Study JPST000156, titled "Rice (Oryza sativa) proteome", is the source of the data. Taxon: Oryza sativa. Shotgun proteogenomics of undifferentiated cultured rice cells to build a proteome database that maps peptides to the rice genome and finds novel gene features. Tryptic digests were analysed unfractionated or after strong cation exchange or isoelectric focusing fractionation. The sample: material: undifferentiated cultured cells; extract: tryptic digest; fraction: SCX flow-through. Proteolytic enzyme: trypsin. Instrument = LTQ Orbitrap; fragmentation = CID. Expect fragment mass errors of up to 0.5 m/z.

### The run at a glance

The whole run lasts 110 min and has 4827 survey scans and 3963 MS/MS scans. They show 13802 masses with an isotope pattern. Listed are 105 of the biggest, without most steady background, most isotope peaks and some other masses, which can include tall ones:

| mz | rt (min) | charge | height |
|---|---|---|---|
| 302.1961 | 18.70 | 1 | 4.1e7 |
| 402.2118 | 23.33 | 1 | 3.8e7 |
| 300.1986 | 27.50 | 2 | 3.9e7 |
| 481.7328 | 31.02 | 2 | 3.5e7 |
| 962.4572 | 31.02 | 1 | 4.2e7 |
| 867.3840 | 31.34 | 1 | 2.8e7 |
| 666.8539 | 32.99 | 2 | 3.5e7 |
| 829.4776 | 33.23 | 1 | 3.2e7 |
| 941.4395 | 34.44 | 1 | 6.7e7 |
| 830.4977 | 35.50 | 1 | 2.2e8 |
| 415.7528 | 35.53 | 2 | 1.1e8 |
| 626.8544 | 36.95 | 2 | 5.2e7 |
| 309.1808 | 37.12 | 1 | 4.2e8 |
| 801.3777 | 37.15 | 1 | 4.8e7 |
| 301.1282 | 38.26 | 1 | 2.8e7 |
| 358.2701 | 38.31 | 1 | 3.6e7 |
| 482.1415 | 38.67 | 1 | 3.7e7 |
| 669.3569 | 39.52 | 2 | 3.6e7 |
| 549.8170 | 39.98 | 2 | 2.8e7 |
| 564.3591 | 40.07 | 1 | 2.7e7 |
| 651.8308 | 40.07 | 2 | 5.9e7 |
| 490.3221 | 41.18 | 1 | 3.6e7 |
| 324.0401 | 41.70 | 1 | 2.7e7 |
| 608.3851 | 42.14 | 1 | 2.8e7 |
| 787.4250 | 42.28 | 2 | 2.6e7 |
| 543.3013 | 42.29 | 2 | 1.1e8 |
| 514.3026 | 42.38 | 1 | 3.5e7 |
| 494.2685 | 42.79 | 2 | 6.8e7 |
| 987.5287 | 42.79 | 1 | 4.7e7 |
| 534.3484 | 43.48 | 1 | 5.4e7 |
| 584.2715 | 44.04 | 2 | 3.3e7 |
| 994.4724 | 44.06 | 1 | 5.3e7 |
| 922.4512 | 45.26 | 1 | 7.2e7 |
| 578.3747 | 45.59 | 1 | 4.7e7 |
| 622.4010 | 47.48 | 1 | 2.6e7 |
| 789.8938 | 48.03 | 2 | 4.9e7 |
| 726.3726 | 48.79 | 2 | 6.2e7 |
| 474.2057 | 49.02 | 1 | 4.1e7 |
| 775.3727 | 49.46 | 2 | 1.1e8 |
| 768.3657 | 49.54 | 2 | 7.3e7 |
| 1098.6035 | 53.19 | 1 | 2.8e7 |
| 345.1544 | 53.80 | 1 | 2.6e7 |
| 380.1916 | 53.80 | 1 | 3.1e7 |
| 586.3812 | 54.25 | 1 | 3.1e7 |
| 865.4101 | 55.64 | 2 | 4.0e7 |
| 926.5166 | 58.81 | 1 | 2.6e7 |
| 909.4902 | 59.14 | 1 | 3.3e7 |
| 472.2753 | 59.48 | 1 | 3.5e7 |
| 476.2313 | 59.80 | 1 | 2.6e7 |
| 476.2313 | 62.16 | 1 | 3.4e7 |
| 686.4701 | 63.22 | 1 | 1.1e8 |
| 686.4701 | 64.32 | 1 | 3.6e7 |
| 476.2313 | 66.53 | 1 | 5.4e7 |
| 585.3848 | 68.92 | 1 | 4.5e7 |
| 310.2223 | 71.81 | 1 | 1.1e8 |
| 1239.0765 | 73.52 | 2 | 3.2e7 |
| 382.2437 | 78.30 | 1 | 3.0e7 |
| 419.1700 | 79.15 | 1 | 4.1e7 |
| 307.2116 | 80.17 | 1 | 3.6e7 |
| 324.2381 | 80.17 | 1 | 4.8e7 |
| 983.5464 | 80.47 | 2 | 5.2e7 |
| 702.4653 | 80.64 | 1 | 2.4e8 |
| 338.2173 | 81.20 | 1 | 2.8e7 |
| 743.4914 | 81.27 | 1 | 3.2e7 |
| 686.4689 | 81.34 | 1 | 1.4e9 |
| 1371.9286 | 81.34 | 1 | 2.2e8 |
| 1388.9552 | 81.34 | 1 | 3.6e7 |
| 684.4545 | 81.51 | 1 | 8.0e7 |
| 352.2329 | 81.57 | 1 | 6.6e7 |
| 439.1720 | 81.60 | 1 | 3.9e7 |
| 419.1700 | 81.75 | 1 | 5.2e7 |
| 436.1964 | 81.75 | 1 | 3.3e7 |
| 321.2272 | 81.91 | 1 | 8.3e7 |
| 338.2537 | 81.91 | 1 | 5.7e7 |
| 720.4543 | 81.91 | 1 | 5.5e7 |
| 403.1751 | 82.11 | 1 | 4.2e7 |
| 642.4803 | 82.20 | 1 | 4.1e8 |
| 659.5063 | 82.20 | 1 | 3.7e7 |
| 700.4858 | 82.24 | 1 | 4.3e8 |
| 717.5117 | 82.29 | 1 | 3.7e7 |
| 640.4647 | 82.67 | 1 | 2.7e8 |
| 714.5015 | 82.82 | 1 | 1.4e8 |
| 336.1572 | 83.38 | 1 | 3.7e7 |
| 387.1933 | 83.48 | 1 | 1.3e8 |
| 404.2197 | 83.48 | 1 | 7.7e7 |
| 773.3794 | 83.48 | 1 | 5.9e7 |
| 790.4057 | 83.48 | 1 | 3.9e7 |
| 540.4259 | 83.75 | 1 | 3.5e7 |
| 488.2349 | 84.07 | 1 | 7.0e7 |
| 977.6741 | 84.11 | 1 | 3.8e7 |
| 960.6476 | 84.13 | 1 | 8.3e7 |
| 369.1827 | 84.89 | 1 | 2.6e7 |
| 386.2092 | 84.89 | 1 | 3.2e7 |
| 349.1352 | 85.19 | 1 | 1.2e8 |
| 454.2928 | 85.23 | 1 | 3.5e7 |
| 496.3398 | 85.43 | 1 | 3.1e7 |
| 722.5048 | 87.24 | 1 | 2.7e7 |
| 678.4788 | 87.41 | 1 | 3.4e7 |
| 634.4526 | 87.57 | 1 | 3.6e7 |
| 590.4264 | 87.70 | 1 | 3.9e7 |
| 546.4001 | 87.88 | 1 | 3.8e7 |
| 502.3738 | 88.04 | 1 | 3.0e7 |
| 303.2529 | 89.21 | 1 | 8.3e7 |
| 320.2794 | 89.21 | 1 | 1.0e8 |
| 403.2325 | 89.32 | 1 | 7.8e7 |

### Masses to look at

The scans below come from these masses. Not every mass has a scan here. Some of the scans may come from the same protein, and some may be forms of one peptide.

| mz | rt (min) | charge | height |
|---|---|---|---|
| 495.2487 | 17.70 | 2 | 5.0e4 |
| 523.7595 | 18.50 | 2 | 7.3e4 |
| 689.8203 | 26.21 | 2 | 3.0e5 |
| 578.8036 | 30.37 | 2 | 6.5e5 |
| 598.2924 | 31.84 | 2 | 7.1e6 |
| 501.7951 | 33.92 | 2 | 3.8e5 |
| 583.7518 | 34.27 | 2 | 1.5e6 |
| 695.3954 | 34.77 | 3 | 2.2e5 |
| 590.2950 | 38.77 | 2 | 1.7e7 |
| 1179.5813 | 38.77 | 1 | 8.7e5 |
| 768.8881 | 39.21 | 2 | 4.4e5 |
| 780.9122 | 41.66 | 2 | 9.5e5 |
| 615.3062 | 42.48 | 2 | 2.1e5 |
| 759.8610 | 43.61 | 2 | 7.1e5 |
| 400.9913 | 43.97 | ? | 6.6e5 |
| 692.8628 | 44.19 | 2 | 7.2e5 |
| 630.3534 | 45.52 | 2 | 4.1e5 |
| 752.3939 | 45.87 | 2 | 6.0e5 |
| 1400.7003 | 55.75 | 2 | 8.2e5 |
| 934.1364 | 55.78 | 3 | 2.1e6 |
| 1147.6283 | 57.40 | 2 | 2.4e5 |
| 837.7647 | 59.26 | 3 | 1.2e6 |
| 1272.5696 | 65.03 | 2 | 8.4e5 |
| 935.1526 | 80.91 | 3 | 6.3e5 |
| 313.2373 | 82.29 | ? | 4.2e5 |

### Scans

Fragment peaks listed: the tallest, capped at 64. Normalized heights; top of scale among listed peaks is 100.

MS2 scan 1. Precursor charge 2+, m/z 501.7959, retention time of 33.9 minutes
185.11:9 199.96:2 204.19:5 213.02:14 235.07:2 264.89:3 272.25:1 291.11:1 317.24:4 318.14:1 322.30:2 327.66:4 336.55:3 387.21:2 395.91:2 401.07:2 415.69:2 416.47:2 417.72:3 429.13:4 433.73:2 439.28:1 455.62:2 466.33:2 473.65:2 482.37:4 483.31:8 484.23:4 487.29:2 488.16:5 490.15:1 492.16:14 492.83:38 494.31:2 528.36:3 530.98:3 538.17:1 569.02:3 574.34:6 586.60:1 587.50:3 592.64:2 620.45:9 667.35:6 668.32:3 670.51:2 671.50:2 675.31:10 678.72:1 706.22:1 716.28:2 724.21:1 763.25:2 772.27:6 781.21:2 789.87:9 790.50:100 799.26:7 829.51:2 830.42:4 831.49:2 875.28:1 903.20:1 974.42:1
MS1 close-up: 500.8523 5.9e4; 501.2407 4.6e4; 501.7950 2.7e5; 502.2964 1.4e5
Peak labels:
  790.50 y8
  492.83 prec-H2O^2+
  213.02 b2
  675.31 y7
  185.11 a2
  799.26 b8
  574.34 y6
  204.19 y2
  429.13 b4
  482.37 b5-H2O
  317.24 y3
ID: VIDTASVLGK [very strong]
Protein: Homoserine dehydrogenase (Os11g0128800, A0A8J8Y5E0)

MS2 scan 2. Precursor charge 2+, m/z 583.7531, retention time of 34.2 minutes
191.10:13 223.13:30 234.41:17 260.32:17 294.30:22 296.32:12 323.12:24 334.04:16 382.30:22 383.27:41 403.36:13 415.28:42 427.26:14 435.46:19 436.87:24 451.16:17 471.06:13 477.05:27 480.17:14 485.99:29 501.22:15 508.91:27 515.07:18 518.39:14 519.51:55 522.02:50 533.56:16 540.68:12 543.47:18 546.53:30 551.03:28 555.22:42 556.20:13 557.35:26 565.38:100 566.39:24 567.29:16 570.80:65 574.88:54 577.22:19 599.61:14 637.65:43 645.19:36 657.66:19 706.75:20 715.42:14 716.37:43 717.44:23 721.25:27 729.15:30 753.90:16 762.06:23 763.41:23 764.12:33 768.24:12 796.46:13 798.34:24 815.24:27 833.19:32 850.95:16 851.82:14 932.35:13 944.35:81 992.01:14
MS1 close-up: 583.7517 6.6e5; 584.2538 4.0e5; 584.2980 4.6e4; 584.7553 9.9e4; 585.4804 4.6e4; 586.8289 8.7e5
Peak labels:
  944.35 b9
  574.88 prec-H2O^2+
  522.02 y5
  716.37 b7
  645.19 b6
  764.12 y7
  223.13 y2
  815.24 b8
  798.34 b8-NH3
  717.44 b7 isotope
  451.16 y4
  932.35 y9-H2O
ID: SEGENQAVEGF [weak]
Protein: Acireductone dioxygenase 1 (ARD1, A1L4T4), if the peptide is right

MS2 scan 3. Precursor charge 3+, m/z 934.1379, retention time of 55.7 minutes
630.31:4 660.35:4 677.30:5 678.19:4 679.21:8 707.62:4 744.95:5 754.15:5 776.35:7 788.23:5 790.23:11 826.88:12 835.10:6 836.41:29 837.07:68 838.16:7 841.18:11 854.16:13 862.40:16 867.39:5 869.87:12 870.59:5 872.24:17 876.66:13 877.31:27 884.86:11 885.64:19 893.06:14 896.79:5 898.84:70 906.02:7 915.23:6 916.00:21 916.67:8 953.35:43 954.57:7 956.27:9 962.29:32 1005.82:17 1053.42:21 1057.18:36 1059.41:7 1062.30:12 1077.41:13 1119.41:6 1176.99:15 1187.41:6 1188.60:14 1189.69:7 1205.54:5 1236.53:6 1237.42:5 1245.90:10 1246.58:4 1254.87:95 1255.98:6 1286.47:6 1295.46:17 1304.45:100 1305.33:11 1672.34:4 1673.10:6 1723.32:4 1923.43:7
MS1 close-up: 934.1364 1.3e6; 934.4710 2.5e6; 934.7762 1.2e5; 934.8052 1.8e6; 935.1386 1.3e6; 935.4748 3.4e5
Peak labels:
  1304.45 b25^2+
  1254.87 b24^2+
  953.35 b18-H2O^2+
  1057.18 b10
  962.29 b18^2+
  877.31 y9
  1053.42 b20-H2O^2+
  1295.46 b25-H2O^2+
  1005.82 b19^2+
  862.40 b16^2+
  1176.99 b22^2+
  1077.41 y11
  1062.30 b20^2+
  826.88 b15^2+
  790.23 y8
  1245.90 b24-H2O^2+
  956.27 b9
  906.02 b17^2+
  1059.41 y11-H2O
  1119.41 b21^2+
  677.30 y7
  1205.54 b23^2+
  896.79 b17-H2O^2+
  867.39 b8-H2O
ID: TAQQIQTNATPEQQLASLSLNDGVVSS [strong]
Protein: Polyadenylate-binding protein (Os09g0115400, Q6YYV1)

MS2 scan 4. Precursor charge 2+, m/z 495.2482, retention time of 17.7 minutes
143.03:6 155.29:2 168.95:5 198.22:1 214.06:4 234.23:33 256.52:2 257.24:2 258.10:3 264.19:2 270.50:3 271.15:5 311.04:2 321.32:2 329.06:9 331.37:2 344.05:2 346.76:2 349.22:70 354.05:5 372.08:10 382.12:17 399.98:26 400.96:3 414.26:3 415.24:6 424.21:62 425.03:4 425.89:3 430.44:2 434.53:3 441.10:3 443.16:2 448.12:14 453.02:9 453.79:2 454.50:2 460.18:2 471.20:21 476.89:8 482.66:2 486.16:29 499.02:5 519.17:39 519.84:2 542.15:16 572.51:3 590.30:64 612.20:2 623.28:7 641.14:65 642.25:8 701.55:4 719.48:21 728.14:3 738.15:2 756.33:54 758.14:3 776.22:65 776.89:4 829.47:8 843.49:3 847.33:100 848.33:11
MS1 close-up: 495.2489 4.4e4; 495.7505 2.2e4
Peak labels:
  847.33 y9
  349.22 y3
  641.14 b8
  776.22 y8
  590.30 y6
  424.21 y9^2+
  756.33 b9
  519.17 y5
  234.23 y2
  486.16 prec-H2O^2+
  399.98 b5
  719.48 y7
  471.20 b6
  382.12 b5-H2O
  542.15 b7
  448.12 y4
  848.33 y9 isotope
  372.08 a5
  453.02 b6-H2O
  642.25 b8 isotope
  829.47 y9-H2O
  623.28 b8-H2O
  143.03 b2
  271.15 b4
  214.06 b3
  400.96 b5 isotope
  843.49 b10
ID: AAAGEAAVDSK [very strong]
Protein: Huntingtin interacting protein K, putative, expressed (LOC_Os03g61680, Q7Y139)

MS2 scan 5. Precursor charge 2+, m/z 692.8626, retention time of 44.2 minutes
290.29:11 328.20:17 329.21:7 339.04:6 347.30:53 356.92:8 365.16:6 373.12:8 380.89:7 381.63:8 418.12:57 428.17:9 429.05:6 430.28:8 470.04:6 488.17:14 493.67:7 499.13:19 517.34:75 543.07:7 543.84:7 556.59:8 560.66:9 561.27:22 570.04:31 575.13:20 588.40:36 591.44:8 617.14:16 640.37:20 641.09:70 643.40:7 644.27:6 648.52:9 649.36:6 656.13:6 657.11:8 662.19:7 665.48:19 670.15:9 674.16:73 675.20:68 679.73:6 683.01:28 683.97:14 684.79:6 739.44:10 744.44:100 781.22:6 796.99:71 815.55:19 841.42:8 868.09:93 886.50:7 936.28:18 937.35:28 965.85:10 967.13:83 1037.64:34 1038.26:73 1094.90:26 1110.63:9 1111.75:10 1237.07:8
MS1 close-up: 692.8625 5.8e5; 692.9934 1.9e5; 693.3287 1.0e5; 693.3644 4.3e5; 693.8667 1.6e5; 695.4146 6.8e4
Peak labels:
  744.44 y8
  868.09 b11
  517.34 y5
  1038.26 b13
  641.09 b8
  418.12 y4
  347.30 y3
  588.40 y6
  570.04 b7
  499.13 b6
  815.55 y9
  428.17 b5
  670.15 y7-NH3 or a9
  356.92 b4
  886.50 y10
  339.04 b4-H2O
ID: [+42.0106]-AATAAAAAGVAVAGDR [very strong]
Protein: Uncharacterized protein (OJ1007_D04.11, A0A8J8XIF8)

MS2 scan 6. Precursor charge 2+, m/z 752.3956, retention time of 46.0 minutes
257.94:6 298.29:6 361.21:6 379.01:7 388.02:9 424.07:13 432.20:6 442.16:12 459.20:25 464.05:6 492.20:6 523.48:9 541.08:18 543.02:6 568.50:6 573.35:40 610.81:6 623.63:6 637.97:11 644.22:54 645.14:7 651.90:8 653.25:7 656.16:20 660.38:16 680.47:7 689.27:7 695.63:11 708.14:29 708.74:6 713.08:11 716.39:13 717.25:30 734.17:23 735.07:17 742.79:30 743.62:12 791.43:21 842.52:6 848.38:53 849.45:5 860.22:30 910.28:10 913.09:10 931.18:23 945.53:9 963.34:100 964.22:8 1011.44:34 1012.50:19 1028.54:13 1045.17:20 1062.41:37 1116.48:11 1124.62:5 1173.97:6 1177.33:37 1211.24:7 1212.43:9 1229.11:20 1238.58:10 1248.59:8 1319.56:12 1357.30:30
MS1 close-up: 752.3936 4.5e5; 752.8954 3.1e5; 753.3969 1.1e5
Peak labels:
  963.34 y9
  644.22 y6
  848.38 y8
  573.35 y5
  1177.33 y11
  1062.41 y10
  860.22 b9
  1357.30 b14
  459.20 y4
  931.18 b10
  791.43 y7
  1045.17 b11
  656.16 b7
  541.08 b6
  660.38 y13^2+
  424.07 b5-H2O
  1319.56 y13
  442.16 b5
  695.63 y14^2+
  1116.48 b12
  713.08 b8
  1212.43 b13-NH3
  388.02 y3
  964.22 y9 isotope
  1248.59 y12
  645.14 y6 isotope
  257.94 y2-NH3
  849.45 y8 isotope
ID: IAAADVDGFANALQK [very strong]
Protein: 3-methyl-2-oxobutanoate hydroxymethyltransferase 1, mitochondrial (KPHMT1, Q9AWZ8)

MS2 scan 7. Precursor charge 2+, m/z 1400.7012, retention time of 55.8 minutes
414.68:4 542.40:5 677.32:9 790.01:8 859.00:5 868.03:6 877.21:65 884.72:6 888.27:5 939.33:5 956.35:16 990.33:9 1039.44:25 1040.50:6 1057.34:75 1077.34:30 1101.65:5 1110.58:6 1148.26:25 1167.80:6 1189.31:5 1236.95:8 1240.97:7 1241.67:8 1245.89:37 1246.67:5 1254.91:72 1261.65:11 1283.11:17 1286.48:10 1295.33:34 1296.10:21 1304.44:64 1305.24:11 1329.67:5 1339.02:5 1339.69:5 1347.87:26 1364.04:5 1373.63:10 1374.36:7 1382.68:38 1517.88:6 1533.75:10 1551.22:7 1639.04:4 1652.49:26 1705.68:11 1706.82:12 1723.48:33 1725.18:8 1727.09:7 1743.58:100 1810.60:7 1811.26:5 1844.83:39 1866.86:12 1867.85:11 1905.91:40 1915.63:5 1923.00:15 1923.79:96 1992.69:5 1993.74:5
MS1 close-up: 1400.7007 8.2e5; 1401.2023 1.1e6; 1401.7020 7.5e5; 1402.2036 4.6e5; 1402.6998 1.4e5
Same neutral mass as scan 3, in a different charge state and at about the same time. The peaks in common include scan 3's b9, b10, y7, y8, y9 and y11.
Peak labels:
  1743.58 y17
  1923.79 b18
  1057.34 b10
  877.21 y9
  1905.91 b18-H2O
  1844.83 y18
  1723.48 b16
  1077.34 y11
  1652.49 b15
  1039.44 b10-H2O
  1148.26 y12
  956.35 b9
  1706.82 b16-H2O isotope
  1705.68 b16-H2O
  1261.65 y13
  677.32 y7
  990.33 y10
  790.01 y8
  1810.60 b17
  868.03 b8-NH3
  939.33 b9-NH3
  1992.69 b19-H2O
  1915.63 y19
ID: TAQQIQTNATPEQQLASLSLNDGVVSS [strong]
Protein: Polyadenylate-binding protein (Os09g0115400, Q6YYV1)

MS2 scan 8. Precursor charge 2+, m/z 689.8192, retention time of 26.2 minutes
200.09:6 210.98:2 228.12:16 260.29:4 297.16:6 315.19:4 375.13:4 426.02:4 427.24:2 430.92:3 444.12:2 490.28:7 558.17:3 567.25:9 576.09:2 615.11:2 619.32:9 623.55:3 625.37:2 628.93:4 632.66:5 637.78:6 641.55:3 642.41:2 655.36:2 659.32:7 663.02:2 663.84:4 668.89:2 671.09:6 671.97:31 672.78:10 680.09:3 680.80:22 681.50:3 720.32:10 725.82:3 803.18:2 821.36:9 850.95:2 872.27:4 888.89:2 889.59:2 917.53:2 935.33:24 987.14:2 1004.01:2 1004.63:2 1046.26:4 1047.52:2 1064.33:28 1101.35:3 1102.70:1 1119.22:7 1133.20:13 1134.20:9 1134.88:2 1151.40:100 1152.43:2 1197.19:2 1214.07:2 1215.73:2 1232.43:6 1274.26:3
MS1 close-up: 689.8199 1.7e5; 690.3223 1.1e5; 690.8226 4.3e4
Peak labels:
  1151.40 y10
  1064.33 y9
  935.33 y8
  680.80 prec-H2O^2+
  228.12 b2
  720.32 y6
  821.36 y7
  567.25 y10-H2O^2+
  619.32 y5
  490.28 y4
  659.32 b6
  297.16 b3-H2O
  1232.43 b11
  200.09 a2
  375.13 y3
  872.27 b8-NH3
  260.29 y2
  315.19 b3
  558.17 b5
  1101.35 b10-H2O
  210.98 b2-NH3
  1152.43 y10 isotope
  444.12 b4
ID: NLSENTTEDDLK [very strong]
Protein: Polyadenylate-binding protein (Os09g0115400, Q6YYV1)

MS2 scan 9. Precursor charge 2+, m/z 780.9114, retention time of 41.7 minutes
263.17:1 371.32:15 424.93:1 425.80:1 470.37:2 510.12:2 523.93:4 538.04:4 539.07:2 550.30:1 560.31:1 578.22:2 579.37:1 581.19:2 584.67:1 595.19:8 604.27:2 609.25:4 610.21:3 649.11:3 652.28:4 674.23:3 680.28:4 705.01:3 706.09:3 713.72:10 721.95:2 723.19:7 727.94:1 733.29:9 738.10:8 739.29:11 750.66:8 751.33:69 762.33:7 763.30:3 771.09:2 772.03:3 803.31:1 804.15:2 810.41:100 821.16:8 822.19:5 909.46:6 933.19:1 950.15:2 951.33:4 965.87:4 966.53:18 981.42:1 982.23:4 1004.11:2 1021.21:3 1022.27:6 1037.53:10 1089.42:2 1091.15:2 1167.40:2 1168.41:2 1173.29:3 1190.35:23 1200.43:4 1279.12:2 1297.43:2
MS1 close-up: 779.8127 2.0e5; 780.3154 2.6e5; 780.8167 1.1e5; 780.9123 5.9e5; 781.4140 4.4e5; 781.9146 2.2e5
Peak labels:
  810.41 y7
  751.33 b8
  1190.35 b12
  966.53 y9
  371.32 y3
  1037.53 y10
  733.29 b8-H2O
  595.19 b6
  909.46 y8
  652.28 b7
  674.23 y12^2+
  772.03 prec-H2O^2+
  470.37 y4
  578.22 b6-NH3
ID: AAAFYAGVPENVPVR [very strong]
Protein: acetyl-CoA C-acyltransferase (Os02g0817700, Q84P96)

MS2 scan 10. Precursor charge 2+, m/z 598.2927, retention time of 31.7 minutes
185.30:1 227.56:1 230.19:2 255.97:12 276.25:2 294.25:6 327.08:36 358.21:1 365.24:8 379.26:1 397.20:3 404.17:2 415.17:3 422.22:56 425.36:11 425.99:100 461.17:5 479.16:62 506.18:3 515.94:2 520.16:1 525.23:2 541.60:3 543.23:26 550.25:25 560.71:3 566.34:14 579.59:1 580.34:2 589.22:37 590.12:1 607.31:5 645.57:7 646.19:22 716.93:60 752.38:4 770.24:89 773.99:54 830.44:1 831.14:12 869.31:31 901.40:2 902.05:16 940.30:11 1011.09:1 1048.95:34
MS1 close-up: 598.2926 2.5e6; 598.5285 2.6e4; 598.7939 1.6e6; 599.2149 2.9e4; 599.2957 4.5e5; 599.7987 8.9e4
Peak labels:
  425.99 b5
  770.24 y8
  479.16 y5
  422.22 y4
  327.08 b4
  869.31 y9
  550.25 y6
  646.19 b7
  902.05 b11
  255.97 b3
  831.14 b10
  940.30 y10
  365.24 y3
  294.25 y2
  607.31 y7
  461.17 y5-H2O
  752.38 y8-H2O
  541.60 y12^2+
  506.18 y11^2+
ID: [+42.0106]-AAAAVYGAGGAM[+15.9949]K [very strong]
Protein: 40S ribosomal protein S20, putative, expressed (LOC_Os10g08930, Q8LNL2)

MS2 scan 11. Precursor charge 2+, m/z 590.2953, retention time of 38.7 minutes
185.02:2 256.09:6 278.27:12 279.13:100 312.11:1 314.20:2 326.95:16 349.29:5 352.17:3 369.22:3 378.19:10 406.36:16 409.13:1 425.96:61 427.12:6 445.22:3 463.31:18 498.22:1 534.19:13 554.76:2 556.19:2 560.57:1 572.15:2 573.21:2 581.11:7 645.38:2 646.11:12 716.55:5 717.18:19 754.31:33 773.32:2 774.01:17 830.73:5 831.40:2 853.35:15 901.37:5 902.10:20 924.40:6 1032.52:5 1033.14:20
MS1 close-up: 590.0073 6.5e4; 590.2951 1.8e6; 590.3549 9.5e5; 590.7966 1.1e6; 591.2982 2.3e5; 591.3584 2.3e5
Against scan 10, the neutral mass is about 15.99 Da lighter. The peaks in common include scan 10's b3, b4, b5, b7, b10 and b11. Moved by the same mass: that scan's y2 to 278.27, y3 to 349.29, y4 to 406.36, y5 to 463.31, y6 to 534.19.
Peak labels:
  425.96 b5
  754.31 y8
  902.10 b11
  1033.14 b12
  717.18 b8
  463.31 y5
  774.01 b9
  326.95 b4
  406.36 y4
  853.35 y9
  534.19 y6
  646.11 b7
  278.27 y2
  924.40 y10
  256.09 b3
  349.29 y3
  445.22 y5-H2O
  831.40 b10
  185.02 b2
ID: [+42.0106]-AAAAVYGAGGAMK [very strong]
Protein: 40S ribosomal protein S20, putative, expressed (LOC_Os10g08930, Q8LNL2)

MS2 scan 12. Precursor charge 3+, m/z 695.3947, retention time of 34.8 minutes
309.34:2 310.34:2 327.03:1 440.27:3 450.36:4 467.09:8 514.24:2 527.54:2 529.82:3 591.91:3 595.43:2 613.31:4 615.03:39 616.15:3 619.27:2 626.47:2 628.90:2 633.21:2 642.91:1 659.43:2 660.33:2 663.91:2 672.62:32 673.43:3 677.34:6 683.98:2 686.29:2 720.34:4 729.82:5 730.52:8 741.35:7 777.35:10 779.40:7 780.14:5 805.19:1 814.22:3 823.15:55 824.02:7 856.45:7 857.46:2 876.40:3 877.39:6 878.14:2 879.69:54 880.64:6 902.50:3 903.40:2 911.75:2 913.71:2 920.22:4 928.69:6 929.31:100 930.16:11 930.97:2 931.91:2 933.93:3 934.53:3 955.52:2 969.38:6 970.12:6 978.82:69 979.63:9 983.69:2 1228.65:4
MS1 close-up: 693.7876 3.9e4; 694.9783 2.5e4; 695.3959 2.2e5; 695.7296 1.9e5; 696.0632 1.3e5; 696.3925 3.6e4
Peak labels:
  929.31 y19^2+
  978.82 y20^2+
  823.15 y17^2+
  879.69 y18^2+
  615.03 y13^2+
  672.62 y14^2+
  856.45 b8
  779.40 y16^2+
  741.35 b7
  877.39 b18^2+
  729.82 y15^2+
  1228.65 y13
  440.27 b4
  902.50 y10
  591.91 b11^2+
  933.93 b19^2+
  529.82 y11^2+
  626.47 b6
  857.46 b8 isotope
  903.40 y10 isotope
ID: KVVISVDDGIRPGTTASGLAK [very strong]
Protein: acetyl-CoA C-acyltransferase (Os02g0817700, Q84P96)

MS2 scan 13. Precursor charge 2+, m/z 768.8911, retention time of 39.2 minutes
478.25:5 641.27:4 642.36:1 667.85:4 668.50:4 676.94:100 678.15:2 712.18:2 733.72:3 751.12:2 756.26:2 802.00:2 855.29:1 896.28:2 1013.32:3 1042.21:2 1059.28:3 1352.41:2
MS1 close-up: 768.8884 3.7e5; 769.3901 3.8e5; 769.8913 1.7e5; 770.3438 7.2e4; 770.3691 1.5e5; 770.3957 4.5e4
Peak labels:
  676.94 y12^2+
  478.25 y4
  641.27 y5
  667.85 y12-H2O^2+
  1059.28 b10
  1013.32 y9
  733.72 y13^2+
  896.28 b9
  756.26 y6
  642.36 y5 isotope
  855.29 y7
ID: ALPNQGTVDYPSFK [very strong]
Protein: GTP-binding nuclear protein Ran-2 (RAN2, Q7GD79)

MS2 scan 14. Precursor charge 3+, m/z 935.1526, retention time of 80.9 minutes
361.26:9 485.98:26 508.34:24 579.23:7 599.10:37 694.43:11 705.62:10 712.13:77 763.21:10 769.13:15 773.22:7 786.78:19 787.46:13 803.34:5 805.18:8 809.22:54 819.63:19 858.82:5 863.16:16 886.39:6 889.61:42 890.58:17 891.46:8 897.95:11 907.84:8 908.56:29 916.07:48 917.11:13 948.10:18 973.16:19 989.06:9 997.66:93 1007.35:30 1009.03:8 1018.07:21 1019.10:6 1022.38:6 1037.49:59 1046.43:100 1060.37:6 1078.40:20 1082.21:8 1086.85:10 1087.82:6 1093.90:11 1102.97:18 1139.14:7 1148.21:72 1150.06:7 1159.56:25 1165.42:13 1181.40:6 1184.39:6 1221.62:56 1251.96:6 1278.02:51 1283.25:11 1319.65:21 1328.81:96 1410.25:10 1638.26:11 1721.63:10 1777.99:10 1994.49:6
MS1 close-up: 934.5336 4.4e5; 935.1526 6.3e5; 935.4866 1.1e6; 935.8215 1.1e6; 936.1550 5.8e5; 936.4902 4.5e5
Peak labels:
  1046.43 y20^2+
  1328.81 b26^2+
  997.66 b20^2+
  712.13 b7
  1148.21 b23^2+
  1037.49 y20-H2O^2+
  1221.62 b24^2+
  809.22 y7
  916.07 y17^2+ or b9
  889.61 b18-H2O^2+
  599.10 b6
  1007.35 y9
  908.56 y8
  485.98 b5
  1159.56 y22^2+
  508.34 y4
  1018.07 y19^2+
  1078.40 y10
  819.63 b16^2+
  973.16 b10
  1102.97 y21^2+
  948.10 b19^2+
  863.16 b17^2+
  769.13 b8
  1165.42 y11
  1093.90 y21-H2O^2+
  763.21 b15^2+
  705.62 b14^2+
  989.06 b20-H2O^2+
  361.26 y3
  1009.03 y19-H2O^2+
  579.23 y5
  1060.37 y10-H2O
  1184.39 b12
  858.82 y16^2+
ID: [+42.0106]-ASEGVLLGM[+15.9949]GNPLLDISAVVDDAFLTK [very strong]
Protein: Adenosine kinase (Os02g0625500, Q0DZE5)

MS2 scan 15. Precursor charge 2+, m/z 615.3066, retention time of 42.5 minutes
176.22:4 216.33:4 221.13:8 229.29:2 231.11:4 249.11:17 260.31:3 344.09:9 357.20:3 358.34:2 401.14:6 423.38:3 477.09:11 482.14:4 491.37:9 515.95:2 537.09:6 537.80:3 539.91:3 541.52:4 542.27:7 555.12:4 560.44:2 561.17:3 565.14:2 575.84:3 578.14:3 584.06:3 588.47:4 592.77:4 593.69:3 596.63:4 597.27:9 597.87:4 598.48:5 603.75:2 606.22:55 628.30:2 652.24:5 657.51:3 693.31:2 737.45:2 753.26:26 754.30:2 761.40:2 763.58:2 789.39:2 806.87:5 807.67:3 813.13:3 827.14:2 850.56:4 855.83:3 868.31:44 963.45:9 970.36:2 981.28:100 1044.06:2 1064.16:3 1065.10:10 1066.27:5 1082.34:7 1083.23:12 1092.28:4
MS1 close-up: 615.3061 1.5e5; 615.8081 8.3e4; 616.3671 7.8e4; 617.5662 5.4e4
Peak labels:
  981.28 y8
  606.22 prec-H2O^2+
  868.31 y7
  753.26 y6
  249.11 b2
  1083.23 b9
  477.09 b4
  344.09 b3-H2O
  491.37 y8^2+
  963.45 y8-H2O
  221.13 a2
  1082.34 y9
  537.09 y4
  652.24 y5
  231.11 b2-H2O
  578.14 b5
  693.31 b6
  970.36 b8
  754.30 y6 isotope
ID: FTLDTDNYIK [very strong]
Protein: Acireductone dioxygenase 1 (ARD1, A1L4T4)

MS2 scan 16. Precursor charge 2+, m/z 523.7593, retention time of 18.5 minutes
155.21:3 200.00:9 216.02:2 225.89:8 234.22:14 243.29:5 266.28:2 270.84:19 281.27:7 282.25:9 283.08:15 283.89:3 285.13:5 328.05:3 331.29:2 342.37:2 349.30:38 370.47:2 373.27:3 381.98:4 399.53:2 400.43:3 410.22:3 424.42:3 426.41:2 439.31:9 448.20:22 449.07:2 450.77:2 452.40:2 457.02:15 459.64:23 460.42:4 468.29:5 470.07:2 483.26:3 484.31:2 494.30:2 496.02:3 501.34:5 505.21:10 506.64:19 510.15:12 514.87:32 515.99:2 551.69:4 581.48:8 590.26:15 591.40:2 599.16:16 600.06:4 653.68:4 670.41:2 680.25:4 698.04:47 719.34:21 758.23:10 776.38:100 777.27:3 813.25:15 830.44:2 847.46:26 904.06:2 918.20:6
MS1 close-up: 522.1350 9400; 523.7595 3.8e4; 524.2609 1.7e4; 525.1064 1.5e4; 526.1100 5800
Relative to scan 4, this peptide measures about 57.02 Da heavier. The peaks in common include scan 4's y2, y3, y4, y6, y7, y8 and y9. Moved by the same mass: that scan's b2 to 200.00 (b3 here), b4 to 328.05 (b5 here), b5 to 457.02 (b6 here), b7 to 599.16 (b8 here), b8 to 698.04 (b9 here).
Peak labels:
  776.38 y8
  698.04 b9
  349.30 y3
  514.87 prec-H2O^2+
  847.46 y9
  459.64 y10^2+
  448.20 y4
  719.34 y7
  599.16 b8
  590.26 y6
  457.02 b6
  813.25 b10
  234.22 y2
  510.15 b7-H2O
  758.23 y8-H2O
  200.00 b3
  439.31 b6-H2O
  501.34 y5-H2O
  600.06 b8 isotope
  680.25 b9-H2O
  777.27 y8 isotope
  328.05 b5
  830.44 y9-NH3
  449.07 y4 isotope
  591.40 y6 isotope
  216.02 y2-H2O
ID: GAAAGEAAVDSK [very strong]
Protein: Huntingtin interacting protein K, putative, expressed (LOC_Os03g61680, Q7Y139)

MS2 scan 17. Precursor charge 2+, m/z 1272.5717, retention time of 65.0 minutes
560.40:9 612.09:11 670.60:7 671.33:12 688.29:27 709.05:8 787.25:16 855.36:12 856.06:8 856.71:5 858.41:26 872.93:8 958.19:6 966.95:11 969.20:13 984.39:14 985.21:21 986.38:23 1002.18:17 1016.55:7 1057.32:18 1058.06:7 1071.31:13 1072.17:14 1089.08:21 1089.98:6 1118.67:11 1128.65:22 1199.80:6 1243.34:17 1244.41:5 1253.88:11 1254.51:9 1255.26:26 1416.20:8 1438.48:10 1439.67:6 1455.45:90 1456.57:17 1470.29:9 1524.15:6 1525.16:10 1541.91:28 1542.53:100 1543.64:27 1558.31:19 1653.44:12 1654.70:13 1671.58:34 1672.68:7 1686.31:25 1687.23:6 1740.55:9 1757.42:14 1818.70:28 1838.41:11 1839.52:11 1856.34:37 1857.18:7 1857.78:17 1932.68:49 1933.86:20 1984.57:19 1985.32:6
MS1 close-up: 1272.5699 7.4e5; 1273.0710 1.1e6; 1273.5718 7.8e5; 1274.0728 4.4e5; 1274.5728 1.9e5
Peak labels: nothing assigned
ID: no peptide assigned

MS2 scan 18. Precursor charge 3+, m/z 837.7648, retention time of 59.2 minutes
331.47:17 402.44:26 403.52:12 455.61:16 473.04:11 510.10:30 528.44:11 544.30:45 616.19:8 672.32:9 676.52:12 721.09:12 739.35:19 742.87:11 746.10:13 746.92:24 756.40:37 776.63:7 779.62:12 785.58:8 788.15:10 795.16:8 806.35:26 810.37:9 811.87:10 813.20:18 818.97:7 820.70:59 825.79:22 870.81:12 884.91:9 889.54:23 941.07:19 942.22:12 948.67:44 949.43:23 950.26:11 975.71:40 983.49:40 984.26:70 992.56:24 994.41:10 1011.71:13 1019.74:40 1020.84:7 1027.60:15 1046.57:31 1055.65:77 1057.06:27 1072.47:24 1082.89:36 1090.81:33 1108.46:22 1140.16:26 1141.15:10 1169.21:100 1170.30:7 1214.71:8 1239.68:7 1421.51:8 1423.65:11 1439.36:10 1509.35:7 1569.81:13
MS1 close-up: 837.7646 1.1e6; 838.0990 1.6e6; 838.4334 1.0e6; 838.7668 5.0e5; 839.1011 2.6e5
Peak labels:
  1169.21 b25^2+
  1055.65 b22^2+
  984.26 b20^2+
  820.70 y18^2+
  544.30 y6
  948.67 b19^2+ or y20^2+
  1019.74 b21^2+
  983.49 y11-H2O or y21-H2O^2+
  975.71 b20-H2O^2+
  1090.81 b23^2+
  1046.57 b22-H2O^2+
  1057.06 y22^2+
  806.35 b16^2+
  402.44 y4
  1072.47 y12
  992.56 y21^2+
  746.92 b15-H2O^2+
  1569.81 y17
  473.04 y5
  811.87 y18-H2O^2+
  672.32 y15^2+
  884.91 y19^2+
  1214.71 y14
  785.58 y17^2+ or y9
  1421.51 b14-H2O
  776.63 y17-H2O^2+
ID: [+42.0106]-AIATESQQAQVQAAATDAVAAAAVGR [very strong]
Protein: Os05g0410200 protein (Os05g0410200, Q6AU98)

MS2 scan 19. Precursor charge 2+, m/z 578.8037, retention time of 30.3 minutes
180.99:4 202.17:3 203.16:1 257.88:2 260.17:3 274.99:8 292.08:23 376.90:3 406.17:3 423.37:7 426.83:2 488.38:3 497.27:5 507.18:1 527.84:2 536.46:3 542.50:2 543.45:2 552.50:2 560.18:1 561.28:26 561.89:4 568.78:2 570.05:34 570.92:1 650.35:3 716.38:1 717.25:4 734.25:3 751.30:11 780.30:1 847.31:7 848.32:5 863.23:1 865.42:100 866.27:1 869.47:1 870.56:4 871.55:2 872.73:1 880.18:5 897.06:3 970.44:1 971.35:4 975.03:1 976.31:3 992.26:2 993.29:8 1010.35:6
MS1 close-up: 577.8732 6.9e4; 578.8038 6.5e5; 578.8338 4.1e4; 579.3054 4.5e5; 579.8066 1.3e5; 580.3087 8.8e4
Peak labels:
  865.42 y7
  570.05 prec-H2O^2+
  292.08 b2
  751.30 y6
  274.99 b2-NH3
  847.31 y7-H2O
  423.37 y3
  1010.35 b8
  880.18 b7-NH3
  497.27 y8^2+
  717.25 b6-NH3
  734.25 b6
  650.35 y5
  260.17 y2
  536.46 y4
  866.27 y7 isotope
  507.18 b4
ID: YQNTNLYLK [very strong]
Protein: Polyadenylate-binding protein (Os09g0115400, Q6YYV1)

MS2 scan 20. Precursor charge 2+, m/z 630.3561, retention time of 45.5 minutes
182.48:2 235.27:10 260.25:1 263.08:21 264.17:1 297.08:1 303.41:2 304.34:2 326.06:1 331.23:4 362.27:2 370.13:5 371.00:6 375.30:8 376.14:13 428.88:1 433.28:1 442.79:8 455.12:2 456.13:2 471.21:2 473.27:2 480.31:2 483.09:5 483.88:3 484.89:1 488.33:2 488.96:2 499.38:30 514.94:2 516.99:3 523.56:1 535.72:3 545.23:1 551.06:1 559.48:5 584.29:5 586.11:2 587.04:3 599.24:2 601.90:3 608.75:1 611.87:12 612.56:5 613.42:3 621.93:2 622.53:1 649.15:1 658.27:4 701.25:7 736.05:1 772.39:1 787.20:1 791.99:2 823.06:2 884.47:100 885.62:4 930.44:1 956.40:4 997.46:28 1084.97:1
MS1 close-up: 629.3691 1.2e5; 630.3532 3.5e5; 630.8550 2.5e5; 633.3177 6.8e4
Peak labels:
  884.47 y8
  499.38 y9^2+
  997.46 y9
  263.08 b2
  376.14 b3
  235.27 a2
  442.79 y8^2+
  375.30 y3
  701.25 b6
  584.29 b5-H2O
  956.40 b9
  658.27 y6
  455.12 b4-H2O
  473.27 b4
ID: VYLPEVALAER [very strong]
Protein: Os05g0410200 protein (Os05g0410200, Q6AU98)

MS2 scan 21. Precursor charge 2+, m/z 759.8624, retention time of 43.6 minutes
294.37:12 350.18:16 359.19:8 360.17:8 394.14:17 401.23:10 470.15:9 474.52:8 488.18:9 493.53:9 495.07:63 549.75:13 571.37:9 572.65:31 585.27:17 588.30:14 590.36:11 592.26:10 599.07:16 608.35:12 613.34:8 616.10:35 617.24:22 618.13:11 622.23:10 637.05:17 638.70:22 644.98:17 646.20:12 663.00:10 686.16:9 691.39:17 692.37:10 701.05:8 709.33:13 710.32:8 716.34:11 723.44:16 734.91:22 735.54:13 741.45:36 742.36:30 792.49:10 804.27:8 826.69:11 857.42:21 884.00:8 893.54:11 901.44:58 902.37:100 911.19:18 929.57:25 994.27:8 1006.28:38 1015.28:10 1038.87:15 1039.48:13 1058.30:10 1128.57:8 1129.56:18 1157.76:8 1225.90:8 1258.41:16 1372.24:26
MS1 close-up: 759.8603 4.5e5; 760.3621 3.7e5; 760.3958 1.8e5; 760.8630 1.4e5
Peak labels:
  495.07 y4
  1006.28 b9-H2O
  929.57 y8
  638.70 y11^2+
  1129.56 y10
  911.19 b8
  394.14 y3
  1258.41 y11-H2O
  709.33 y6
  608.35 y5
  590.36 b5 or y5-H2O
  1058.30 y9
  710.32 y6 isotope
ID: ELFAEYGTITSC[+57.0215]K [very strong]
Protein: Polyadenylate-binding protein (Os09g0115400, Q6YYV1)

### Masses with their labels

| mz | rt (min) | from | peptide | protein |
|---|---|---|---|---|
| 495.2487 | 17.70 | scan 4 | AAAGEAAVDSK | Huntingtin interacting protein K, putative, expressed (Q7Y139) |
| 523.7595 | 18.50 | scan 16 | GAAAGEAAVDSK | Huntingtin interacting protein K, putative, expressed (Q7Y139) |
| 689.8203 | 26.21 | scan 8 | NLSENTTEDDLK | Polyadenylate-binding protein (Q6YYV1) |
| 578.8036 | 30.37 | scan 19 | YQNTNLYLK | Polyadenylate-binding protein (Q6YYV1) |
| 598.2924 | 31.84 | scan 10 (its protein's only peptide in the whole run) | [+42.0106]-AAAAVYGAGGAM[+15.9949]K | 40S ribosomal protein S20, putative, expressed (Q8LNL2) (rests on one peptide) |
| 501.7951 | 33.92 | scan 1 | VIDTASVLGK | Homoserine dehydrogenase (A0A8J8Y5E0) |
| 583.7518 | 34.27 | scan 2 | SEGENQAVEGF (uncertain) | ARD1, if the peptide is right |
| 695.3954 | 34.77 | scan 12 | KVVISVDDGIRPGTTASGLAK | acetyl-CoA C-acyltransferase (Q84P96) |
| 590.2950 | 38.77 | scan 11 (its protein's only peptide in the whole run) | [+42.0106]-AAAAVYGAGGAMK | 40S ribosomal protein S20, putative, expressed (Q8LNL2) (rests on one peptide) |
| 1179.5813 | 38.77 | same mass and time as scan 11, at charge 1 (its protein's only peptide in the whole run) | [+42.0106]-AAAAVYGAGGAMK | 40S ribosomal protein S20, putative, expressed (Q8LNL2) (rests on one peptide) |
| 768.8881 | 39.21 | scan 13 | ALPNQGTVDYPSFK | RAN2 |
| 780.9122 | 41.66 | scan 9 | AAAFYAGVPENVPVR | acetyl-CoA C-acyltransferase (Q84P96) |
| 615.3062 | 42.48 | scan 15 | FTLDTDNYIK | ARD1 |
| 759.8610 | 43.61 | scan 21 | ELFAEYGTITSC[+57.0215]K | Polyadenylate-binding protein (Q6YYV1) |
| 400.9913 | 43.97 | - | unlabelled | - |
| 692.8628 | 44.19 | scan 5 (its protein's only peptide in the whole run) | [+42.0106]-AATAAAAAGVAVAGDR | Uncharacterized protein (A0A8J8XIF8) (rests on one peptide) |
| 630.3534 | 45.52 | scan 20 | VYLPEVALAER | Os05g0410200 protein (Q6AU98) |
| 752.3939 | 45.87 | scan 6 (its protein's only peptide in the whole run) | IAAADVDGFANALQK | KPHMT1 (rests on one peptide) |
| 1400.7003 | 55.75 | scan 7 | TAQQIQTNATPEQQLASLSLNDGVVSS | Polyadenylate-binding protein (Q6YYV1) |
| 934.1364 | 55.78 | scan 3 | TAQQIQTNATPEQQLASLSLNDGVVSS | Polyadenylate-binding protein (Q6YYV1) |
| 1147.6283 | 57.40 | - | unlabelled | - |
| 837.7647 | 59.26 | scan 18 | [+42.0106]-AIATESQQAQVQAAATDAVAAAAVGR | Os05g0410200 protein (Q6AU98) |
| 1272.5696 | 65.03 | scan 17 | unlabelled | - |
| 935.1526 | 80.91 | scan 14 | [+42.0106]-ASEGVLLGM[+15.9949]GNPLLDISAVVDDAFLTK | Adenosine kinase (Q0DZE5) |
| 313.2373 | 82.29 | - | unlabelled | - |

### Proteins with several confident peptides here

- Scans 3, 7, 8, 19 and 21: 4 peptides of Polyadenylate-binding protein (Os09g0115400, Q6YYV1). These scans cover residues 225-236, 319-327, 340-352 and 636-662 of its 662 residues.
- Scans 4 and 16: 2 peptides of Huntingtin interacting protein K, putative, expressed (LOC_Os03g61680, Q7Y139). These scans cover residues 21-32 of its 127 residues.
- Scans 9 and 12: 2 peptides of acetyl-CoA C-acyltransferase (Os02g0817700, Q84P96). These scans cover residues 115-129 and 252-272 of its 448 residues.
- Scans 18 and 20: 2 peptides of Os05g0410200 protein (Os05g0410200, Q6AU98). These scans cover residues 2-27 and 85-95 of its 362 residues.